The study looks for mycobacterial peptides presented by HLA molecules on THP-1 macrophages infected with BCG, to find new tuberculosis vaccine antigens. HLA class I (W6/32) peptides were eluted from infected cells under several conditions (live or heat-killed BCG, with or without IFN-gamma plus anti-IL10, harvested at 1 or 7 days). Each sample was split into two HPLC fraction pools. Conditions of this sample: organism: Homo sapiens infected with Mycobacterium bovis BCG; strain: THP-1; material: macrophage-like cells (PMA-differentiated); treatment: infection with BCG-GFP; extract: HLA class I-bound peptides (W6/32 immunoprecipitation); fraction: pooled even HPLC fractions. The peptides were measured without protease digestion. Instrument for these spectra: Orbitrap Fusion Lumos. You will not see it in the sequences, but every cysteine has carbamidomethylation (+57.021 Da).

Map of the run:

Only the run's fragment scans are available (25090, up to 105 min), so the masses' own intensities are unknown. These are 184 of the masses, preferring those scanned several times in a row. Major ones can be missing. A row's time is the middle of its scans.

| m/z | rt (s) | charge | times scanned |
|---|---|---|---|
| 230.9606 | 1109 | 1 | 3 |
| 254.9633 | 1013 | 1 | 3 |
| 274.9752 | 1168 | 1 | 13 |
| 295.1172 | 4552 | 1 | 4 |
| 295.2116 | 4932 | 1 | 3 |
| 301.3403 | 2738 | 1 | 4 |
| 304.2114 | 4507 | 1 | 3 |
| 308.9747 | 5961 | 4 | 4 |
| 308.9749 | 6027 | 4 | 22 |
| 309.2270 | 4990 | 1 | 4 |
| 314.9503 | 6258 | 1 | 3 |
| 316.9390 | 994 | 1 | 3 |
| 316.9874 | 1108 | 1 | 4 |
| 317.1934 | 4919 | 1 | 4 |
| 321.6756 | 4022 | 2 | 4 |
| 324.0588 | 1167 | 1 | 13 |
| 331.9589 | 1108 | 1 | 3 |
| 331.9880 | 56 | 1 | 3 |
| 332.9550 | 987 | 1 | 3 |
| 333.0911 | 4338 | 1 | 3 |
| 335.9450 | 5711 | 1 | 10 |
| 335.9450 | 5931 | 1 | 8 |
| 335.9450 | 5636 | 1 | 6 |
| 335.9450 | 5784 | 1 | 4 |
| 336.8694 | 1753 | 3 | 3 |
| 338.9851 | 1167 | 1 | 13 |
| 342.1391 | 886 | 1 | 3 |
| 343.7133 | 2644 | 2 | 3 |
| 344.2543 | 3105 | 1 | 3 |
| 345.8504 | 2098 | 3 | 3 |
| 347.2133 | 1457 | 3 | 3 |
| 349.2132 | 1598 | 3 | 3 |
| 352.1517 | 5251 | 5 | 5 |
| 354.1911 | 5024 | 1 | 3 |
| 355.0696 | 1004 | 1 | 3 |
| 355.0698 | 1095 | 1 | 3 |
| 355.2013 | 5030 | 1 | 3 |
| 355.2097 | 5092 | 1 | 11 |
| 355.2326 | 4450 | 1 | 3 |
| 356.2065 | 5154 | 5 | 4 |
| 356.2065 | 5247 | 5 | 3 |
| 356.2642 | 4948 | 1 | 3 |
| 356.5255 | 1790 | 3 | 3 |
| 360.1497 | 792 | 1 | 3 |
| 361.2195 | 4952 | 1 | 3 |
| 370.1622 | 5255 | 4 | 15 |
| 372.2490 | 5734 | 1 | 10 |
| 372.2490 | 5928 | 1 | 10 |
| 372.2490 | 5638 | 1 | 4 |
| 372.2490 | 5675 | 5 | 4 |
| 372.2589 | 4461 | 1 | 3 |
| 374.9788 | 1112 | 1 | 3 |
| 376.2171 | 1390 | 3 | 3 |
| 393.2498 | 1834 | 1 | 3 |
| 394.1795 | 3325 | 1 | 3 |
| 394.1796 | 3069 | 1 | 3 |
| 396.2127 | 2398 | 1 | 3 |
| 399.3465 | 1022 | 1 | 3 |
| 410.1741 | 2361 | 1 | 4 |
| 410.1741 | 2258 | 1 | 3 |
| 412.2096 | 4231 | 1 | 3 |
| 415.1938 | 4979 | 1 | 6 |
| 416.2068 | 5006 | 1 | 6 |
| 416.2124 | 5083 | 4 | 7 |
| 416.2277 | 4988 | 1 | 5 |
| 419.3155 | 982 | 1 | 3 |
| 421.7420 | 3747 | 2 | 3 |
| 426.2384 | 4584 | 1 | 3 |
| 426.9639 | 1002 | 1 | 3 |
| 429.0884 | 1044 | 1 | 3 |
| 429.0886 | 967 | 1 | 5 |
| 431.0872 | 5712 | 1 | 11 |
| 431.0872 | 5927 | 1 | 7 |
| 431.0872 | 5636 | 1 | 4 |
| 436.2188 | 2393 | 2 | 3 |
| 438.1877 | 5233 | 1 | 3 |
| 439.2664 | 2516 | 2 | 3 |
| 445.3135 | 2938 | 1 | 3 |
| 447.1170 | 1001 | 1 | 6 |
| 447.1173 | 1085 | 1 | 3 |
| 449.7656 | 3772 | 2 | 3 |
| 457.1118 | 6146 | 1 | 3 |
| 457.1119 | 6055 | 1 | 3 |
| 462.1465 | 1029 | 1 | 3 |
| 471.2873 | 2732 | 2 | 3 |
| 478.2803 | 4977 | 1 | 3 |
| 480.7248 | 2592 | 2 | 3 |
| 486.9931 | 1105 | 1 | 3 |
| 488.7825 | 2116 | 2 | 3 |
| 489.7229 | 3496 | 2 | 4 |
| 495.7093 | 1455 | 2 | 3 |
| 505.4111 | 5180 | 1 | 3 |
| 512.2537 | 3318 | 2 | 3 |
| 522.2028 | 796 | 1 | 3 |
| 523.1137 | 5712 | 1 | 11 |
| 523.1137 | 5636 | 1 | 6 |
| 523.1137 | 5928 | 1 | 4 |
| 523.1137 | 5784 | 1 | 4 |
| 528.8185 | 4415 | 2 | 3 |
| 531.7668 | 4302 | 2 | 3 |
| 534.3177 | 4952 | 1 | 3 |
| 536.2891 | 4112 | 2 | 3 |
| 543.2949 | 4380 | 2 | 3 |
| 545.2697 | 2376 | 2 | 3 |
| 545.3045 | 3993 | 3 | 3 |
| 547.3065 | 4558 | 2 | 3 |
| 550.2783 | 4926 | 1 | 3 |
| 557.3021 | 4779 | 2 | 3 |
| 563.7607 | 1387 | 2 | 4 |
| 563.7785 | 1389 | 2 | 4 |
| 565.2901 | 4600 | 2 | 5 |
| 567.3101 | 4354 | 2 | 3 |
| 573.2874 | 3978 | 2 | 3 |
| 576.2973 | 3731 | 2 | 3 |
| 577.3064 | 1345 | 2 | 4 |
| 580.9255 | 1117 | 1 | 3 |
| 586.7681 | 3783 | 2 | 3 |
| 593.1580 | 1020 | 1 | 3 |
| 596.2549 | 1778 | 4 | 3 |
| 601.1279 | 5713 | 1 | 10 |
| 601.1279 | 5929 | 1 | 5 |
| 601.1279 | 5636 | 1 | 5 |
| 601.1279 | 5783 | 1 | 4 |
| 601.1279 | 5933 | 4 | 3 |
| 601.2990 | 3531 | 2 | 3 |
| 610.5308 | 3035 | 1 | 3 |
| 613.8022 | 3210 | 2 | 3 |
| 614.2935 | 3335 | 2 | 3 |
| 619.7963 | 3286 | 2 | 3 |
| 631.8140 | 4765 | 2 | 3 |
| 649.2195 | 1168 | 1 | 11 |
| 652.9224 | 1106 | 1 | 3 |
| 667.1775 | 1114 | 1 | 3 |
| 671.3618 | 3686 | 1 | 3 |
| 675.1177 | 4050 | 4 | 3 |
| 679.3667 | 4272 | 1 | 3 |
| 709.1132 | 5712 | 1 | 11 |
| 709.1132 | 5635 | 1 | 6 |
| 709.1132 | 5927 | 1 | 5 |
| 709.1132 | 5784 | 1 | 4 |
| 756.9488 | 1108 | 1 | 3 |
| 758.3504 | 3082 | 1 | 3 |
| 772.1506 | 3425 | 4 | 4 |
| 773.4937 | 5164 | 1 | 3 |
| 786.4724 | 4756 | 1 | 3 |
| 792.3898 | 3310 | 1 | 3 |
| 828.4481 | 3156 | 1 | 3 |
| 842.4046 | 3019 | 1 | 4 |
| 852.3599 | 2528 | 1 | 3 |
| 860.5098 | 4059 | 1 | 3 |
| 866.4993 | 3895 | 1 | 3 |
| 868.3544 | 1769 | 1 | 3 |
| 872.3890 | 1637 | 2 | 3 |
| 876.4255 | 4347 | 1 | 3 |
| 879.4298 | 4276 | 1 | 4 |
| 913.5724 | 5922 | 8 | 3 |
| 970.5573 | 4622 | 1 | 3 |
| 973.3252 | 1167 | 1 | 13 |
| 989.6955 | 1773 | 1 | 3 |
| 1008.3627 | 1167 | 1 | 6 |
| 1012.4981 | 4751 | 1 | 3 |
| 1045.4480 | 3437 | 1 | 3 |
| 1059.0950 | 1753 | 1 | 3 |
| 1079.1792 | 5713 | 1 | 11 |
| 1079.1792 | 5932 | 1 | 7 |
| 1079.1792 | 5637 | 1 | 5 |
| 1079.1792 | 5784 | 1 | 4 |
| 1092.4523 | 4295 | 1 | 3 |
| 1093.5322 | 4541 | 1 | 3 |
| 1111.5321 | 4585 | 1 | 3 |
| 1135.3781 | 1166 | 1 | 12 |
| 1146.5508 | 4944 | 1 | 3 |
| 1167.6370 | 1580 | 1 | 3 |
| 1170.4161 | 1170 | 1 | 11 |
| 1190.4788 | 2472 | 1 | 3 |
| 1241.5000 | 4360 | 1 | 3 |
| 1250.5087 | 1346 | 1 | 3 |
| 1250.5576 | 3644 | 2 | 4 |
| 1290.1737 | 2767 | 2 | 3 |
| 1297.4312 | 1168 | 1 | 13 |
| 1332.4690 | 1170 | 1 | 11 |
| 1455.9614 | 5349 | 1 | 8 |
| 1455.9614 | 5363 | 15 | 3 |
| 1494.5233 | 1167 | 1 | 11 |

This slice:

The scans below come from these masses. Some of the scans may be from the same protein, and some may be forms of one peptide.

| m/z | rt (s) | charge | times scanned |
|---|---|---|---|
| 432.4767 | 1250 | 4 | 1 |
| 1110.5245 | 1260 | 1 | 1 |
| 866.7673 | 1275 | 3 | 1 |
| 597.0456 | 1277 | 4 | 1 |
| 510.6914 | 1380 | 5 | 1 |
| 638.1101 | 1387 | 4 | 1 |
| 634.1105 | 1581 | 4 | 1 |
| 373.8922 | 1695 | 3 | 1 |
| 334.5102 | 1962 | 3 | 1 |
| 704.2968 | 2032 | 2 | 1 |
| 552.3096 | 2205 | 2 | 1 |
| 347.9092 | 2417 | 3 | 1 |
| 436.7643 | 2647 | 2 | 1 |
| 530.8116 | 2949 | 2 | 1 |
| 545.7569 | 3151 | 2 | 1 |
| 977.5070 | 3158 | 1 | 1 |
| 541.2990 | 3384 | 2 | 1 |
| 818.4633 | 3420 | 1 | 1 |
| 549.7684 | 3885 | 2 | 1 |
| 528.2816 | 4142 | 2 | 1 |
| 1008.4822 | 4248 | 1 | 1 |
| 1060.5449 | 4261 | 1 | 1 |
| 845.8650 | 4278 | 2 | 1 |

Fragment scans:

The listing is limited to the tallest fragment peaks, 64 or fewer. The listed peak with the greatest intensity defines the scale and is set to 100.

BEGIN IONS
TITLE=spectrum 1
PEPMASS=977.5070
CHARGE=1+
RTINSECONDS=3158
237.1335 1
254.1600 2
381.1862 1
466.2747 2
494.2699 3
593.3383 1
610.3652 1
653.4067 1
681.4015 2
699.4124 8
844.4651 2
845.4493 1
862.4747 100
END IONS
Leading candidate: DPTAVQPHL, 25%
Source protein: Dynein axonemal heavy chain 1 (DNAH1, Q9P2D7, Homo sapiens), if the peptide is right
Assignments: 494.2699: y4 | 593.3383: y5 | 844.4651: y8-H2O | 845.4493: y8-NH3 | 862.4747: y8

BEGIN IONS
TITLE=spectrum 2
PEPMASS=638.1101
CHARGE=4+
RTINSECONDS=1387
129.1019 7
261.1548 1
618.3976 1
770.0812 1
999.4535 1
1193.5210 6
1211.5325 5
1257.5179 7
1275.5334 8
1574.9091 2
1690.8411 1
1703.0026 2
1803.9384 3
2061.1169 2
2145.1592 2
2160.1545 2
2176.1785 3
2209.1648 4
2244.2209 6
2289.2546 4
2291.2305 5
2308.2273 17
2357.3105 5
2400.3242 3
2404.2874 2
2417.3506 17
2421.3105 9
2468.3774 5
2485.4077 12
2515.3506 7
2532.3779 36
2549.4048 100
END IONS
Leading candidate: KIVMNM[+15.9949]NKSTRAHYLKKTKKN, 55%; else KIVM[+15.9949]NMNKSTRAHYLKKTKKN, 45%
Positional isomers that this scan does not fully resolve.
Source protein: Very-long-chain 3-oxoacyl-CoA reductase (HSD17B12, Q53GQ0, Homo sapiens)
Assignments (first sequence): 261.1548: y2 | 618.3976: y5 | 770.0812: y19+++ | 1574.9091: y13 | 1690.8411: b14 | 1703.0026: y14 | 1803.9384: b15 | 2145.1592: y18-CH4SO | 2209.1648: y18 | 2244.2209: y19-CH4SO | 2289.2546: b19 | 2308.2273: y19 | 2357.3105: y20-CH4SO | 2400.3242: b20-NH3 | 2404.2874: y20-NH3 | 2417.3506: b20 | 2421.3105: y20 | 2549.4048: precursor

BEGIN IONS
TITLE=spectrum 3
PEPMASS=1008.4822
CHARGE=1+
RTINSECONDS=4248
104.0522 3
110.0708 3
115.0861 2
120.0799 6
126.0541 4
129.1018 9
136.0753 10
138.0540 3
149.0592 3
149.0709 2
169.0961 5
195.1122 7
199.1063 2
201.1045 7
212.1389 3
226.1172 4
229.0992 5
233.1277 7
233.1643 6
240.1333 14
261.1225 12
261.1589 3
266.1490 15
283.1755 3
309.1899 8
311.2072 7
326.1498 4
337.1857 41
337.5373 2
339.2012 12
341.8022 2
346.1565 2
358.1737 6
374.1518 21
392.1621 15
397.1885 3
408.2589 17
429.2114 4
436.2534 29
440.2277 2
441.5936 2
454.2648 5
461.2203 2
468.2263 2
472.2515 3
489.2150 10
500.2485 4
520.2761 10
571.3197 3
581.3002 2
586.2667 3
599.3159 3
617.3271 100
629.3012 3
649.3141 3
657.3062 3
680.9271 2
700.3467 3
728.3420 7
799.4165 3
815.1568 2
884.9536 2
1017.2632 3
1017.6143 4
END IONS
Leading candidate: MPYPPAAVY, 99%
Source protein: Microtubule organization protein AKNA (AKNA, Q7Z591, Homo sapiens)
Assignments: 104.0522: immonium M | 136.0753: immonium Y | 201.1045: a2 | 229.0992: b2 | 240.1333: int. PAA | 266.1490: int. PPA | 337.1857: int. PPAA | 339.2012: int. PAAV | 358.1737: int. PYP | 392.1621: b3 | 429.2114: int. YPPA | 436.2534: int. PPAAV | 461.2203: a4 | 489.2150: b4 | 520.2761: y5 | 586.2667: b5 | 617.3271: y6 | 657.3062: b6 | 700.3467: a7 | 728.3420: b7

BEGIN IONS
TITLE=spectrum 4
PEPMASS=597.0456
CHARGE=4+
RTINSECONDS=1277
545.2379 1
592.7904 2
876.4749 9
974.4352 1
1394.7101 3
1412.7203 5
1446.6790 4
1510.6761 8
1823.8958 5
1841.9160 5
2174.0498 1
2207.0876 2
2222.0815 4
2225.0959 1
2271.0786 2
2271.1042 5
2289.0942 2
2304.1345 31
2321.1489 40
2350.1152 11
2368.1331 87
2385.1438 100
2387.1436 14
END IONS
Leading candidate: GGPGKM[+15.9949]DKGEHRQERRDRPY, 60%
Source protein: RNA-binding protein EWS (EWSR1, Q01844, Homo sapiens), if the peptide is right
Assignments: 592.7904: precursor-NH3++++ | 1394.7101: y10-H2O | 1412.7203: y10 | 1823.8958: y14-H2O | 1841.9160: y14 | 2174.0498: y17 | 2271.1042: y18 | 2385.1438: precursor

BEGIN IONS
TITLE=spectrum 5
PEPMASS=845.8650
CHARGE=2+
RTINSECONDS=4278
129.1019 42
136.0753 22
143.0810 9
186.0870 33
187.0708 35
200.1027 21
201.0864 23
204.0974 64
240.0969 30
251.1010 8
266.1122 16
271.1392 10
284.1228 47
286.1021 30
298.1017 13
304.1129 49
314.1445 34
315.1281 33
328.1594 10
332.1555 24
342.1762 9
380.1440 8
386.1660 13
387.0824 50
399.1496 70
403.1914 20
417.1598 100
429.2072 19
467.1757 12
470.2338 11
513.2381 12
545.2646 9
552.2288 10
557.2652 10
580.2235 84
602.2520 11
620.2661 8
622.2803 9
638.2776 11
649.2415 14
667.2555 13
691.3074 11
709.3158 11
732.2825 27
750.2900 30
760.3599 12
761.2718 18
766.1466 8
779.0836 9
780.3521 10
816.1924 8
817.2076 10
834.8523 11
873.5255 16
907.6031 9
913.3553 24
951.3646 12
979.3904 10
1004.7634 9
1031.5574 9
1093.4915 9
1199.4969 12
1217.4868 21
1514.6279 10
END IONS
Leading candidate: [+42.0106]-ASTDYSTYSQAAAQQG, 99%
Source protein: RNA-binding protein EWS (EWSR1, Q01844, Homo sapiens)
Assignments: 136.0753: immonium Y | 143.0810: int. AA | 186.0870: y2-H2O | 187.0708: y2-NH3 | 200.1027: int. QA | 201.0864: b2 | 204.0974: y2 | 251.1010: int. YS | 271.1392: int. QAA | 284.1228: b3-H2O | 286.1021: int. STD-H2O | 304.1129: int. STD | 314.1445: y3-H2O | 315.1281: y3-NH3 | 328.1594: int. AQQ | 332.1555: y3 | 342.1762: int. QAAA | 380.1440: int. TDY | 386.1660: y4-NH3 | 399.1496: b4-H2O | 403.1914: y4 | 417.1598: b4 | 467.1757: int. STDY | 545.2646: y6 | 552.2288: a5 | 580.2235: b5 | 649.2415: b6-H2O | 667.2555: b6 | 750.2900: b7-H2O | 760.3599: y8 | 913.3553: b8-H2O | 1093.4915: y11-H2O | 1217.4868: b11

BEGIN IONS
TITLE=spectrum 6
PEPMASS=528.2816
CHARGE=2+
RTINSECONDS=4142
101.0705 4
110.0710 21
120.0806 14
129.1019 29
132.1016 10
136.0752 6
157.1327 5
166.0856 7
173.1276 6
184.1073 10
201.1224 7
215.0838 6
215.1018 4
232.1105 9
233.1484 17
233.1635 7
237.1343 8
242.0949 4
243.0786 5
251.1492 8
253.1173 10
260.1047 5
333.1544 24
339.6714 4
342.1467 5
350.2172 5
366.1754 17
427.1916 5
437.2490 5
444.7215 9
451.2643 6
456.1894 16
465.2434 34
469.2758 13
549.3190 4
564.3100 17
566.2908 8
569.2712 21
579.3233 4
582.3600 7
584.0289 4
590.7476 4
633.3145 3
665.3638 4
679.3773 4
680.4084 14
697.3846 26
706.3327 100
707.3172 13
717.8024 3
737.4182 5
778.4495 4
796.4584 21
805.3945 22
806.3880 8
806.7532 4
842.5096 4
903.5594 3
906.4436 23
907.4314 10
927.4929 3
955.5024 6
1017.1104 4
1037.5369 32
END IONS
Leading candidate: QMVDIHVTL, 99%
Source protein: Transmembrane protein 169 (TMEM169, Q96HH4, Homo sapiens)
Assignments: 101.0705: a1 | 110.0710: immonium H | 132.1016: y1 | 173.1276: int. VT-CO | 201.1224: int. VT | 215.1018: int. VD | 232.1105: a2 | 233.1484: y2 | 237.1343: int. HV | 242.0949: b2-H2O | 243.0786: b2-NH3 | 251.1492: int. IH | 260.1047: b2 | 342.1467: b3-NH3 | 350.2172: int. IHV | 366.1754: int. DIH | 451.2643: y4-H2O | 456.1894: b4-H2O | 465.2434: int. VDIH | 469.2758: y4 | 569.2712: b5-H2O | 582.3600: y5 | 679.3773: y6-H2O | 697.3846: y6 | 706.3327: b6-H2O | 707.3172: b6-NH3 | 778.4495: y7-H2O | 796.4584: y7 | 805.3945: b7-H2O | 806.3880: b7-NH3 | 906.4436: b8-H2O | 907.4314: b8-NH3 | 927.4929: y8

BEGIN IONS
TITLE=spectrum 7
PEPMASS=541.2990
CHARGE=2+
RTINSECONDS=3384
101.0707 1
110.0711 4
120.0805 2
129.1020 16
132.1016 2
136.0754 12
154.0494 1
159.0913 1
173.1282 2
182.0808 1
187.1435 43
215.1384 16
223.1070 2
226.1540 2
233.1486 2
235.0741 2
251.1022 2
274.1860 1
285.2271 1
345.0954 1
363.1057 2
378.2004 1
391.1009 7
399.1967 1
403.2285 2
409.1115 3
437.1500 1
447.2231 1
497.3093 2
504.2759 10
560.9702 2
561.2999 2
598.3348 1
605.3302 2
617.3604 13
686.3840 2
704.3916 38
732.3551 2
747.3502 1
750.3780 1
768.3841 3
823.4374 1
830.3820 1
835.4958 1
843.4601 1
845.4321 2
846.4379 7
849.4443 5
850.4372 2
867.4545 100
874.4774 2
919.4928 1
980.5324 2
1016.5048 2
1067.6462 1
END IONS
Leading candidate: TLYSLTERV, 99%
Source protein: Toll-like receptor 2 (TLR2, O60603, Homo sapiens)
Assignments: 136.0754: immonium Y | 187.1435: a2 | 215.1384: b2 | 223.1070: int. YS-CO | 251.1022: int. YS | 274.1860: y2 | 378.2004: b3 | 403.2285: y3 | 447.2231: b4-H2O | 504.2759: y4 | 617.3604: y5 | 686.3840: y6-H2O | 704.3916: y6 | 849.4443: y7-H2O | 867.4545: y7 | 980.5324: y8

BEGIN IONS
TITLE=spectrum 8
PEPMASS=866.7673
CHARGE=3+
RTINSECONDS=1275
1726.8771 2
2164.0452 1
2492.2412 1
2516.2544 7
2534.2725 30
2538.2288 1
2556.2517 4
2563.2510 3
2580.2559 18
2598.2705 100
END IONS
Leading candidate: GRGGPGKM[+15.9949]DKGEHRQERRDRPY, 60%
Source protein: RNA-binding protein EWS (EWSR1, Q01844, Homo sapiens), if the peptide is right
Assignments: 1726.8771: y13 | 2164.0452: b19 | 2598.2705: precursor

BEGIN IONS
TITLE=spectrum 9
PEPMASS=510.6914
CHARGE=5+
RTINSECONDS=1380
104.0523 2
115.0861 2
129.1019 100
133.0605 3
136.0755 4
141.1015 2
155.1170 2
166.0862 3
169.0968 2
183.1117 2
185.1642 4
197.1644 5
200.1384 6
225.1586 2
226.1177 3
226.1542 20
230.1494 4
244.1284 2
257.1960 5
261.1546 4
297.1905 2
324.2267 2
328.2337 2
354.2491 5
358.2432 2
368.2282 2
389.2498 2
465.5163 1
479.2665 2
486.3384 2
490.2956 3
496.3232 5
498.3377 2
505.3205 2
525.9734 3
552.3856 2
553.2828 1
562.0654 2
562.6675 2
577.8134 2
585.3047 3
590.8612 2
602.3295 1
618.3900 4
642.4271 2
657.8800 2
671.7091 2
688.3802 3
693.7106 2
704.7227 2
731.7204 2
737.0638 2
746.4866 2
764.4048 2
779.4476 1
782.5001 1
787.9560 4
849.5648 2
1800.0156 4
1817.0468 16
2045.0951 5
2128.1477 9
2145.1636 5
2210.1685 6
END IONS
Leading candidate: KIVM[+15.9949]NMNKSTRAHYLKKTKKN, 95%
Source protein: Very-long-chain 3-oxoacyl-CoA reductase (HSD17B12, Q53GQ0, Homo sapiens)
Assignments: 104.0523: immonium M | 133.0605: y1 | 136.0755: immonium Y | 225.1586: b2-NH3 | 244.1284: y2-NH3 | 261.1546: y2 | 324.2267: b3-NH3 | 358.2432: int. KKT | 389.2498: y3 | 486.3384: int. KKTK | 490.2956: y4 | 585.3047: b5-NH3 | 602.3295: b5 | 618.3900: y5 | 737.0638: y18+++ | 746.4866: y6 | 764.4048: b13++ | 779.4476: y13-NH3++ | 787.9560: y13++ | 1800.0156: y15-NH3 | 1817.0468: y15 | 2045.0951: y17-NH3 | 2145.1636: y18-CH4SO

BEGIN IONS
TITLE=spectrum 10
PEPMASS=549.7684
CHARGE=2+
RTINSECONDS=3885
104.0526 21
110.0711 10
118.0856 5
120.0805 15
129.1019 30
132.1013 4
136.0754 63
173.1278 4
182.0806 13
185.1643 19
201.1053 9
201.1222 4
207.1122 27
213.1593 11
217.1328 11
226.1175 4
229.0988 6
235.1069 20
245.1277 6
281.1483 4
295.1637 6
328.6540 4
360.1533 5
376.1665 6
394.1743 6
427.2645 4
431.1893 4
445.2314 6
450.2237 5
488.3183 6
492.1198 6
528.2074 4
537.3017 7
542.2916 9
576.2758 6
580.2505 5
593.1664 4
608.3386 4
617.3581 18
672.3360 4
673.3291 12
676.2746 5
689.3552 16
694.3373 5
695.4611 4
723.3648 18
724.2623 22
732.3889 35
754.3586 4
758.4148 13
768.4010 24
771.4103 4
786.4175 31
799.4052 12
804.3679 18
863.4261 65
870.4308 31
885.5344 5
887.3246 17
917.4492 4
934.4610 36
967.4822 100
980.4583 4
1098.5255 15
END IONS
Leading candidate: MPFDANKLY, 99%
Source protein: Beta-catenin-like protein 1 (CTNNBL1, Q8WYA6, Homo sapiens)
Assignments: 104.0526: immonium M | 120.0805: immonium F | 136.0754: immonium Y | 182.0806: y1 | 201.1053: a2 | 229.0988: b2 | 295.1637: y2 | 360.1533: int. PFD | 376.1665: b3 | 394.1743: b7-NH3++ | 427.2645: int. ANKL | 431.1893: int. PFDA | 450.2237: b8-H2O++ | 537.3017: y4 | 608.3386: y5 | 673.3291: int. PFDANK | 676.2746: b6 | 723.3648: y6 | 804.3679: b7 | 870.4308: y7 | 917.4492: b8 | 967.4822: y8 | 1098.5255: precursor

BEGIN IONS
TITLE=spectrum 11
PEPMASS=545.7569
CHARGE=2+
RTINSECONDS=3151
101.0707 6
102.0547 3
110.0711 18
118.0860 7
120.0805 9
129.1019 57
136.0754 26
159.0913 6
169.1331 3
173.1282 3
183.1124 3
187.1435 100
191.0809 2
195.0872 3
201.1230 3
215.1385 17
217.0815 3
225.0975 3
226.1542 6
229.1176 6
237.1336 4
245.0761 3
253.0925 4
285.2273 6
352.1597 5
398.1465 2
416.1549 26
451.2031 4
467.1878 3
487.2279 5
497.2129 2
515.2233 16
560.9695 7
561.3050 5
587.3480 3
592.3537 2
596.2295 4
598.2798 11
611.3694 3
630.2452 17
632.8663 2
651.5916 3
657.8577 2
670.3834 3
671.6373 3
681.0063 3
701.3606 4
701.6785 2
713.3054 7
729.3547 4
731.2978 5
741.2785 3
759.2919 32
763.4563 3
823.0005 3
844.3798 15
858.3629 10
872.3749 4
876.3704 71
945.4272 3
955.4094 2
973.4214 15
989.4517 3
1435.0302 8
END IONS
Leading candidate: TLYDHVDEV, 99%
Source protein: Cleavage stimulation factor subunit 1 (CSTF1, Q05048, Homo sapiens)
Assignments: 102.0547: immonium E | 110.0711: immonium H | 118.0860: y1 | 136.0754: immonium Y | 187.1435: a2 | 215.1385: b2 | 217.0815: int. DE-CO | 225.0975: int. DH-CO | 229.1176: y2-H2O | 237.1336: int. HV | 245.0761: int. DE | 253.0925: int. DH | 352.1597: int. DHV | 416.1549: int. YDH | 467.1878: int. DHVD | 515.2233: int. YDHV | 598.2798: y5 | 701.3606: a6 | 713.3054: y6 | 729.3547: b6 | 844.3798: b7 | 858.3629: y7-H2O | 876.3704: y7 | 945.4272: a8 | 955.4094: b8-H2O | 973.4214: b8 | 989.4517: y8

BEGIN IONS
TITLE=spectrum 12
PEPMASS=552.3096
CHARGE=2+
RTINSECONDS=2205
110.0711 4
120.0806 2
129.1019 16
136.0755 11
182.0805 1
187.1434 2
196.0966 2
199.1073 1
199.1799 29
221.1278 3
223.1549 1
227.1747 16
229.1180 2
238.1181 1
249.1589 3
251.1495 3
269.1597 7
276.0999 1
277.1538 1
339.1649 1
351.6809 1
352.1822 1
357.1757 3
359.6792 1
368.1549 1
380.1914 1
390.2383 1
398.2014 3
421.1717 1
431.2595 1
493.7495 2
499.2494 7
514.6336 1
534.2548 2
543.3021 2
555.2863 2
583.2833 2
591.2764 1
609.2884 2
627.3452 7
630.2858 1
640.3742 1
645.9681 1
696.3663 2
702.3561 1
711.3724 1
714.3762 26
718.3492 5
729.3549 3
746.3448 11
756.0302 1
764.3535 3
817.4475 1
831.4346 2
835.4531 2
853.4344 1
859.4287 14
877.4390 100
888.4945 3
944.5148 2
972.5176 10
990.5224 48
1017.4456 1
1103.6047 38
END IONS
Leading candidate: ILYSKTEHL, 99%
Source protein: Proteasome activator complex subunit 4 (PSME4, Q14997, Homo sapiens)
Assignments: 110.0711: immonium H | 136.0755: immonium Y | 199.1799: a2 | 227.1747: b2 | 249.1589: int. LY-CO | 251.1495: y2-H2O | 269.1597: y2 | 277.1538: int. LY | 368.1549: int. TEH | 380.1914: y3-H2O | 390.2383: b3 | 398.2014: y3 | 499.2494: y4 | 543.3021: precursor-H2O++ | 627.3452: y5 | 696.3663: y6-H2O | 714.3762: y6 | 817.4475: b7-H2O | 835.4531: b7 | 859.4287: y7-H2O | 877.4390: y7 | 944.5148: a8 | 972.5176: b8 | 990.5224: y8 | 1103.6047: precursor

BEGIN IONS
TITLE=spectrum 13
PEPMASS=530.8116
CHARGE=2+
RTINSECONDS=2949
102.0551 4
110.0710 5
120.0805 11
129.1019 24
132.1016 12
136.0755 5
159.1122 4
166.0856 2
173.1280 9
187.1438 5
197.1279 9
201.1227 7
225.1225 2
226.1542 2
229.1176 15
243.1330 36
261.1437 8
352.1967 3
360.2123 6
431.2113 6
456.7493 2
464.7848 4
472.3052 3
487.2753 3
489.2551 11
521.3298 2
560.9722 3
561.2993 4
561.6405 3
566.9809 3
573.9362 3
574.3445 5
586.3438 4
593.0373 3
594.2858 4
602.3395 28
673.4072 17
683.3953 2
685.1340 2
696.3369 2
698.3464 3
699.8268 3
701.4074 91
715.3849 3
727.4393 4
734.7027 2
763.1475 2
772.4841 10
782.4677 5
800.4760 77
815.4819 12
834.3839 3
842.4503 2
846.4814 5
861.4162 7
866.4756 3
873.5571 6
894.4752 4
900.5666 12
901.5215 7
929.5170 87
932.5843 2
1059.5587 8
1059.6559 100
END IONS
Leading candidate: TLHHLVVEI, 99%
Source protein: 8-oxo-dGDP phosphatase NUDT18 (NUDT18, Q6ZVK8, Homo sapiens)
Assignments: 102.0551: immonium E | 110.0710: immonium H | 132.1016: y1 | 187.1438: a2 | 197.1279: b2-H2O | 201.1227: int. VE-CO | 229.1176: int. VE | 243.1330: y2-H2O | 261.1437: y2 | 352.1967: b3 | 360.2123: y3 | 487.2753: int. HHLV | 489.2551: b4 | 574.3445: a5 | 602.3395: b5 | 683.3953: b6-H2O | 701.4074: b6 | 772.4841: a7 | 782.4677: b7-H2O | 800.4760: b7 | 846.4814: y7 | 901.5215: a8 | 929.5170: b8

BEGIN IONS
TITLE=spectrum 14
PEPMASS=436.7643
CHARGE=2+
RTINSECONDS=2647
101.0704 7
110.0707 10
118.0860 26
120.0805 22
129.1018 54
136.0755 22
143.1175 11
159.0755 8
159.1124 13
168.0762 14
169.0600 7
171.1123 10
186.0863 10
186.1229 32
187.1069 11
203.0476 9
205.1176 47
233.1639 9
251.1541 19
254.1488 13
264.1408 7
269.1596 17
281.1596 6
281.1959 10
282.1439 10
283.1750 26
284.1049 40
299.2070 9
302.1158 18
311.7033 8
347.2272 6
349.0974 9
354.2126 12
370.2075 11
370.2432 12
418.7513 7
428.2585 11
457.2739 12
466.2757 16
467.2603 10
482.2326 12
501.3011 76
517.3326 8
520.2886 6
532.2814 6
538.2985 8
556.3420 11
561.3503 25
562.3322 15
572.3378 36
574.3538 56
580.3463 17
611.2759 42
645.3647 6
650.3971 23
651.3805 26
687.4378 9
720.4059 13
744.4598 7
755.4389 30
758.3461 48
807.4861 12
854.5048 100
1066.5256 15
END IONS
Leading candidate: QGIGKLASV, 99%
Source protein: Large ribosomal subunit protein P2 (RPLP2, P05387, Homo sapiens)
Assignments: 101.0704: a1 | 118.0860: y1 | 168.0762: b2-H2O | 169.0600: b2-NH3 | 186.0863: b2 | 187.1069: y2-H2O | 205.1176: y2 | 281.1596: b3-H2O | 282.1439: b3-NH3 | 299.2070: int. IGK | 370.2432: int. GKLA | 466.2757: b5-H2O | 467.2603: b5-NH3 | 517.3326: y5 | 556.3420: y6-H2O | 574.3538: y6 | 580.3463: b6-NH3 | 650.3971: b7-H2O | 651.3805: b7-NH3 | 687.4378: y7 | 744.4598: y8 | 755.4389: b8

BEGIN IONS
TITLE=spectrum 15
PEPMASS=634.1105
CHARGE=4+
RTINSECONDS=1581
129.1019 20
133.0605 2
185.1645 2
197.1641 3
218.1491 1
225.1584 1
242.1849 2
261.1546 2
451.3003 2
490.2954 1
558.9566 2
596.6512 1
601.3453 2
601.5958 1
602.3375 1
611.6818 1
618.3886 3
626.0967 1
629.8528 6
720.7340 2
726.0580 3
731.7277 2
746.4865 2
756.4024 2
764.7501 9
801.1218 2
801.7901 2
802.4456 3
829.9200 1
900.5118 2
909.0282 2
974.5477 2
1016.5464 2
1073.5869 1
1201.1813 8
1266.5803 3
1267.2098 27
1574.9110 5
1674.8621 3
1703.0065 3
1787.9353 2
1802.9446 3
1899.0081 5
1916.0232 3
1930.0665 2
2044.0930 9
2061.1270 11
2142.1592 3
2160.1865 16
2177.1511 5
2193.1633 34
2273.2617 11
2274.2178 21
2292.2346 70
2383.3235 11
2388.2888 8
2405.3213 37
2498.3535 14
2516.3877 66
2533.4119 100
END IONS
Compared with scan 9, the neutral mass is about 16.01 Da lighter. Recurring here: scan 9's y1, y2, y4, y5 and y6. Shifted by that mass, divided by the ion's charge: scan 9's b13++ to 756.4024, y18+++ to 731.7277.
Leading candidate: KIVMNMNKSTRAHYLKKTKKN, 99%
Source protein: Very-long-chain 3-oxoacyl-CoA reductase (HSD17B12, Q53GQ0, Homo sapiens)
Assignments: 133.0605: y1 | 225.1584: b2-NH3 | 242.1849: b2 | 261.1546: y2 | 490.2954: y4 | 558.9566: b14+++ | 596.6512: b15+++ | 618.3886: y5 | 629.8528: precursor-NH3++++ | 731.7277: y18+++ | 746.4865: y6 | 756.4024: b13++ | 764.7501: y19+++ | 801.1218: b20+++ | 802.4456: y20+++ | 900.5118: y15-NH3++ | 909.0282: y15++ | 974.5477: y16++ | 1201.1813: b20++ | 1267.2098: precursor++ | 1574.9110: y13 | 1674.8621: b14 | 1703.0065: y14 | 1787.9353: b15 | 1899.0081: b16-NH3 | 1916.0232: b16 | 1930.0665: y16-H2O | 2193.1633: y18 | 2273.2617: b19 | 2274.2178: y19-H2O | 2292.2346: y19 | 2383.3235: b20-H2O | 2388.2888: y20-NH3 | 2405.3213: y20 | 2533.4119: precursor

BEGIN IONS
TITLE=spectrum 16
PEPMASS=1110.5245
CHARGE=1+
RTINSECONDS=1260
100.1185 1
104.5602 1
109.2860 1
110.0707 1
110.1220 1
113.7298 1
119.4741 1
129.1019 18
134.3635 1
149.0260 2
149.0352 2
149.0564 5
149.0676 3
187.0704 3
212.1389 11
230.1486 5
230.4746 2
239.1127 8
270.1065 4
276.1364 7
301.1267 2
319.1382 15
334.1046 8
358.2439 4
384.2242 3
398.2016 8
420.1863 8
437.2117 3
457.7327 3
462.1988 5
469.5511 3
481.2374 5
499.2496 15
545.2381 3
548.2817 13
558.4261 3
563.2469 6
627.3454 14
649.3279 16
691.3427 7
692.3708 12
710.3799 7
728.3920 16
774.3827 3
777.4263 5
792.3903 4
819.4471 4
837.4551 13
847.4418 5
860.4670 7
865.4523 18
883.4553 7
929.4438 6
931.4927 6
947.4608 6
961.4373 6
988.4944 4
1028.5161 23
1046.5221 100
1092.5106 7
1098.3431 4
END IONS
Leading candidate: DAM[+15.9949]KTKTHY, 99%
Source protein: MHC class I polypeptide-related sequence A (MICA, Q29983, Homo sapiens) (or a close relative)
Assignments: 110.0707: immonium H | 187.0704: b2 | 270.1065: b3-CH4SO | 301.1267: y2-H2O | 319.1382: y2 | 334.1046: b3 | 358.2439: int. KTK | 398.2016: b4-CH4SO | 420.1863: y3 | 462.1988: b4 | 499.2496: b5-CH4SO | 545.2381: b5-H2O | 548.2817: y4 | 563.2469: b5 | 627.3454: b6-CH4SO | 649.3279: y5 | 691.3427: b6 | 728.3920: b7-CH4SO | 774.3827: b7-H2O | 777.4263: y6 | 792.3903: b7 | 865.4523: b8-CH4SO | 929.4438: b8 | 931.4927: y8-CH4SO | 1046.5221: precursor-CH4SO | 1092.5106: precursor-H2O

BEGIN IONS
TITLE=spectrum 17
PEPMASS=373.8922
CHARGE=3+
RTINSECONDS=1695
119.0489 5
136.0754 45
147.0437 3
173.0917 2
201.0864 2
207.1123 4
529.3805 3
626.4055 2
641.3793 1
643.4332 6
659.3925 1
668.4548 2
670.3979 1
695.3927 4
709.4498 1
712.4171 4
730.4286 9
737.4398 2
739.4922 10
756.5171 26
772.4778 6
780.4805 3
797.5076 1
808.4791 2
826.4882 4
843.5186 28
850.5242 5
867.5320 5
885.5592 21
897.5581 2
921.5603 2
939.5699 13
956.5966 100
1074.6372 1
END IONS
Leading candidate: YAEARKRIL, 99%
Source protein: SUZ RNA-binding domain-containing (SZRD1, Q7Z422, Homo sapiens)
Assignments: 136.0754: immonium Y | 173.0917: int. AE-CO | 201.0864: int. AE | 207.1123: a2 | 529.3805: y4 | 668.4548: y5-NH3 | 739.4922: y6-NH3 | 756.5171: y6 | 885.5592: y7 | 939.5699: y8-NH3 | 956.5966: y8

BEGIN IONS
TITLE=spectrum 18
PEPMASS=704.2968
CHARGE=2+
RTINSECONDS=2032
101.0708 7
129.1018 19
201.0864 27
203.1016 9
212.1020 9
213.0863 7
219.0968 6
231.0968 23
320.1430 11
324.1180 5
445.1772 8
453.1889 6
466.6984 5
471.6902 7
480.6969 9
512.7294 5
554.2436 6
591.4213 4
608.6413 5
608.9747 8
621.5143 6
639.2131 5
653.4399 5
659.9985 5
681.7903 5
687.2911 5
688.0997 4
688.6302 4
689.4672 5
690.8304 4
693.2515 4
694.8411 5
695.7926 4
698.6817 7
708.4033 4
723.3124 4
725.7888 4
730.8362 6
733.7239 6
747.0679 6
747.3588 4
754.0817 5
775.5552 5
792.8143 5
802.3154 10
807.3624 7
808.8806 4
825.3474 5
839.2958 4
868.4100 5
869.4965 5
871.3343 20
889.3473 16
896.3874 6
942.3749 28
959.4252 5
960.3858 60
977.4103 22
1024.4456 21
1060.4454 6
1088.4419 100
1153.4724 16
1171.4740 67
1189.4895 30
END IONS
Leading candidate: M[+15.9949]PAHFSDSAQTEA, 99%
Source protein: Fermitin family homolog 3 (FERMT3, Q86UX7, Homo sapiens)
Assignments: 101.0708: immonium Q | 201.0864: y2-H2O | 203.1016: int. TE-CO | 213.0863: int. TE-H2O | 219.0968: y2 | 231.0968: int. TE | 320.1430: y3 | 445.1772: b8++ | 453.1889: b4 | 471.6902: b9-H2O++ | 480.6969: b9++ | 687.2911: b6 | 802.3154: b7 | 825.3474: b8-CH4SO | 871.3343: b8-H2O | 889.3473: b8 | 896.3874: b9-CH4SO | 942.3749: b9-H2O | 960.3858: b9 | 1024.4456: b10-CH4SO | 1060.4454: a10 | 1088.4419: b10 | 1171.4740: b11-H2O | 1189.4895: b11

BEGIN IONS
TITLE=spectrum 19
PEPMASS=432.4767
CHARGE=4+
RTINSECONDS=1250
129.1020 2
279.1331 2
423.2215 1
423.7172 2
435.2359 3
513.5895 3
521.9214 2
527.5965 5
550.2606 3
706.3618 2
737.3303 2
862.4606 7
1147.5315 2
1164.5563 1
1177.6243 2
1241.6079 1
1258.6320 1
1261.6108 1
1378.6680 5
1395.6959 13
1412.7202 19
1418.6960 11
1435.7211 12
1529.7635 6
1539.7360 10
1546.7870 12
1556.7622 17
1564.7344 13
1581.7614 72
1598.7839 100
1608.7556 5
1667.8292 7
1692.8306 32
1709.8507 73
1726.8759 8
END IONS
Leading candidate: KGEHRQERRDRPY, 99%
Source protein: RNA-binding protein EWS (EWSR1, Q01844, Homo sapiens)
Assignments: 279.1331: y2 | 423.2215: y6-NH3++ | 435.2359: y3 | 550.2606: y4 | 706.3618: y5 | 862.4606: y6 | 1177.6243: b9 | 1258.6320: y9-NH3 | 1395.6959: y10-NH3 | 1412.7202: y10 | 1581.7614: y12-NH3 | 1598.7839: y12 | 1726.8759: precursor

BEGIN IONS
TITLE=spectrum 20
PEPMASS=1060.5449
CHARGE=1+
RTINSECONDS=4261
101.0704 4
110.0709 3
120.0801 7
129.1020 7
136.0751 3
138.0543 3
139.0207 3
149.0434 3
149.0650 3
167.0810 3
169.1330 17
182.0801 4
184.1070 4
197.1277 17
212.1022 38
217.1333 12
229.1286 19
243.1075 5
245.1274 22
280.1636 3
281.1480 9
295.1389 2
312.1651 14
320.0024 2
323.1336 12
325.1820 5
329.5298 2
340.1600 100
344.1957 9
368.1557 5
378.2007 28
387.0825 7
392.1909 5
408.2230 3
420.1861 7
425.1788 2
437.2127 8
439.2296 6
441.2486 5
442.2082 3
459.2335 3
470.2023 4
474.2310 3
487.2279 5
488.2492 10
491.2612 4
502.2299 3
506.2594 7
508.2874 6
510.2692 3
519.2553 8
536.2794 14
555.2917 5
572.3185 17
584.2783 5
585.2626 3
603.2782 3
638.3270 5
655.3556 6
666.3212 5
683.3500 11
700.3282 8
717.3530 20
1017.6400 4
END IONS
Leading candidate: FPVPNQPVY, 99%
Source protein: Phospholipid scramblase 1 (PLSCR1, O15162, Homo sapiens)
Assignments: 101.0704: immonium Q | 120.0801: immonium F | 136.0751: immonium Y | 182.0801: y1 | 217.1333: a2 | 245.1274: b2 | 281.1480: y2 | 340.1600: int. PNQ | 344.1957: b3 | 378.2007: y3 | 408.2230: int. PVPN | 437.2127: int. PNQP | 439.2296: int. VPNQ | 441.2486: b4 | 488.2492: y4-H2O | 506.2594: y4 | 536.2794: int. PVPNQ | 555.2917: b5 | 603.2782: y5-NH3 | 655.3556: a6 | 666.3212: b6-NH3 | 683.3500: b6 | 700.3282: y6-NH3 | 717.3530: y6

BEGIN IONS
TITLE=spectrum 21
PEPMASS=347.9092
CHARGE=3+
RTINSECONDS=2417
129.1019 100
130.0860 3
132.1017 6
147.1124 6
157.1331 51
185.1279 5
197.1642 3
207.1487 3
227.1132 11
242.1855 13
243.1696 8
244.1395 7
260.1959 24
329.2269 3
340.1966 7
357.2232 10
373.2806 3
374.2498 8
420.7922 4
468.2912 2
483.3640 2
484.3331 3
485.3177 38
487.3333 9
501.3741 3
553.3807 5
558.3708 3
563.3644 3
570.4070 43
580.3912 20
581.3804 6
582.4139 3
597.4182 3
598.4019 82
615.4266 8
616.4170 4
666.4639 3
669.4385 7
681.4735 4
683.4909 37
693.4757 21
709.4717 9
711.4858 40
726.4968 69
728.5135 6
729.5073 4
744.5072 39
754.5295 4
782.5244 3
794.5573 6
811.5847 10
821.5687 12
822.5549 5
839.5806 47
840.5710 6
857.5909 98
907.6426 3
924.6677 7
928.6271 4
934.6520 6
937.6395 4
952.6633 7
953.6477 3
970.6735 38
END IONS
Leading candidate: ALSRLKLKL, 99%
Source protein: X-ray repair cross-complementing protein 6 (XRCC6, P12956, Homo sapiens)
Assignments: 132.1017: y1 | 157.1331: a2 | 185.1279: b2 | 242.1855: y2-H2O | 243.1696: y2-NH3 | 260.1959: y2 | 357.2232: int. LSR | 373.2806: y3 | 483.3640: y4-H2O | 485.3177: int. SRLK | 501.3741: y4 | 669.4385: b6 | 754.5295: a7 | 782.5244: b7 | 839.5806: y7-H2O | 840.5710: y7-NH3 | 857.5909: y7 | 952.6633: y8-H2O | 953.6477: y8-NH3 | 970.6735: y8

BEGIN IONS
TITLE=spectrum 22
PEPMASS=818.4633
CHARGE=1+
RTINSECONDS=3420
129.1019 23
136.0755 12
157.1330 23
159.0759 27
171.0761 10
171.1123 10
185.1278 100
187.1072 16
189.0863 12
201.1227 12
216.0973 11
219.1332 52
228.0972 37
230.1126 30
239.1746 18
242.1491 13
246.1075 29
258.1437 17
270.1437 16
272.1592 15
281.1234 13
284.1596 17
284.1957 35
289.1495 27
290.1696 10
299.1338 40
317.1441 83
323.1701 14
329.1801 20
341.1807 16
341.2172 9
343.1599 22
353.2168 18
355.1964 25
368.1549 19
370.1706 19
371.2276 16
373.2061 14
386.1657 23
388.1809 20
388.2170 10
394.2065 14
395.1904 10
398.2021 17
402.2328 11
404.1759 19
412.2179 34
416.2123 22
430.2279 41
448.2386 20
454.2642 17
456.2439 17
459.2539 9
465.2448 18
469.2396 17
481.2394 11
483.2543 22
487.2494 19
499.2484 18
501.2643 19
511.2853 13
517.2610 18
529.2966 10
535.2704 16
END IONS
Leading candidate: IAVSTGASL, 98%
Source protein: SCL-interrupting locus protein (STIL, Q15468, Homo sapiens)
Assignments: 157.1330: a2 | 185.1278: b2 | 201.1227: y2-H2O | 216.0973: int. GAS | 219.1332: y2 | 228.0972: int. STG-H2O | 230.1126: int. TGA | 246.1075: int. STG | 258.1437: int. AVS | 272.1592: y3-H2O | 284.1957: b3 | 290.1696: y3 | 317.1441: int. STGA | 329.1801: y4-H2O | 353.2168: b4-H2O | 371.2276: b4 | 430.2279: y5-H2O | 448.2386: y5 | 454.2642: b5-H2O | 511.2853: b6-H2O | 517.2610: y6-H2O | 529.2966: b6 | 535.2704: y6

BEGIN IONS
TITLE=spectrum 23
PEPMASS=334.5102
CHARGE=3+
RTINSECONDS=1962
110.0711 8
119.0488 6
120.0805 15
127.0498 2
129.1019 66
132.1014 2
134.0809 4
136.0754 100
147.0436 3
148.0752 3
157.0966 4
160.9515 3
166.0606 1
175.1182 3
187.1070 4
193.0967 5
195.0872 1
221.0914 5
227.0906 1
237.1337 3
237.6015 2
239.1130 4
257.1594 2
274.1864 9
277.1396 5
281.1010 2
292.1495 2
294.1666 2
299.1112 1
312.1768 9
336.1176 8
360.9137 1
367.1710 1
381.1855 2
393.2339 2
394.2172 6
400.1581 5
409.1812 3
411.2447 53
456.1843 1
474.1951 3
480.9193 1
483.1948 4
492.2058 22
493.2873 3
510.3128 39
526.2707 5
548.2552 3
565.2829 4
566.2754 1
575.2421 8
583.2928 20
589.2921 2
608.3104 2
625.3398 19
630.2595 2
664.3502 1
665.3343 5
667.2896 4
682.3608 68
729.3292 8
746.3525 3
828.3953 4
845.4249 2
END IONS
Leading candidate: GVYGDVHRV, 99%
Source protein: Polypyrimidine tract-binding protein 3 (PTBP3, O95758, Homo sapiens)
Assignments: 110.0711: immonium H | 129.1019: a2 | 136.0754: immonium Y | 157.0966: b2 | 193.0967: int. YG-CO | 221.0914: int. YG | 237.1337: int. VH | 257.1594: y2-NH3 | 274.1864: y2 | 294.1666: int. HR | 336.1176: int. YGD | 393.2339: y3-H2O | 394.2172: y3-NH3 | 409.1812: int. GDVH | 411.2447: y3 | 474.1951: b5-H2O | 492.2058: b5 | 493.2873: y4-NH3 | 510.3128: y4 | 608.3104: y5-NH3 | 625.3398: y5 | 664.3502: y6-H2O | 665.3343: y6-NH3 | 682.3608: y6 | 828.3953: y7-NH3 | 845.4249: y7

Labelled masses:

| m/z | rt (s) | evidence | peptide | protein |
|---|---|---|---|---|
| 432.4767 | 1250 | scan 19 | KGEHRQERRDRPY | EWSR1 |
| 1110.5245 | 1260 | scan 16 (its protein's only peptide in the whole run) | DAM[+15.9949]KTKTHY | MICA (or a close relative) (rests on one peptide) |
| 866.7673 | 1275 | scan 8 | GRGGPGKM[+15.9949]DKGEHRQERRDRPY (uncertain) | EWSR1, if the peptide is right |
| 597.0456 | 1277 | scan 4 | GGPGKM[+15.9949]DKGEHRQERRDRPY (uncertain) | EWSR1, if the peptide is right |
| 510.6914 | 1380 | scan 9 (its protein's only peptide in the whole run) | KIVM[+15.9949]NMNKSTRAHYLKKTKKN | HSD17B12 (rests on one peptide) |
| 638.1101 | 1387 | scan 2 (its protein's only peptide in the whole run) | KIVMNM[+15.9949]NKSTRAHYLKKTKKN (site uncertain) | HSD17B12 (rests on one peptide) |
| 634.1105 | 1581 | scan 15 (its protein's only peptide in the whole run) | KIVMNMNKSTRAHYLKKTKKN | HSD17B12 (rests on one peptide) |
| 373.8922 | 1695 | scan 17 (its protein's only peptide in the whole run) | YAEARKRIL | SZRD1 (rests on one peptide) |
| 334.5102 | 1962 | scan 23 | GVYGDVHRV | PTBP3 |
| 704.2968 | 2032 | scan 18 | M[+15.9949]PAHFSDSAQTEA | FERMT3 |
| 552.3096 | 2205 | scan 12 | ILYSKTEHL | PSME4 |
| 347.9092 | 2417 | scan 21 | ALSRLKLKL | XRCC6 |
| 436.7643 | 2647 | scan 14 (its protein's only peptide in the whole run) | QGIGKLASV | RPLP2 (rests on one peptide) |
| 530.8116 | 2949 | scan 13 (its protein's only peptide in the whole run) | TLHHLVVEI | NUDT18 (rests on one peptide) |
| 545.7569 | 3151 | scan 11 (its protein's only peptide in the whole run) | TLYDHVDEV | CSTF1 (rests on one peptide) |
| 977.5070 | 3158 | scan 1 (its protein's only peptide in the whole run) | DPTAVQPHL (only a guess) | DNAH1, if the peptide is right (rests on one peptide) |
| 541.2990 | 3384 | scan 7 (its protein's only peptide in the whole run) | TLYSLTERV | TLR2 (rests on one peptide) |
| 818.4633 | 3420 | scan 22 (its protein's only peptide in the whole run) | IAVSTGASL | STIL (rests on one peptide) |
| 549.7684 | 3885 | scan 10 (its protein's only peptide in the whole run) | MPFDANKLY | CTNNBL1 (rests on one peptide) |
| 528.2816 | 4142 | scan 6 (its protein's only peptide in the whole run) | QMVDIHVTL | TMEM169 (rests on one peptide) |
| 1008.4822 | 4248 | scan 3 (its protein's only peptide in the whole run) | MPYPPAAVY | AKNA (rests on one peptide) |
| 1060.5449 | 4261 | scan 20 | FPVPNQPVY | PLSCR1 |
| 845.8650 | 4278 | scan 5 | [+42.0106]-ASTDYSTYSQAAAQQG | EWSR1 |

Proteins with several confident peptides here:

- Scans 5 and 19: 2 peptides of RNA-binding protein EWS (EWSR1, Q01844, Homo sapiens). These scans cover residues 2-17 and 644-656 of its 656 residues. Scans 4 and 8 may belong here too.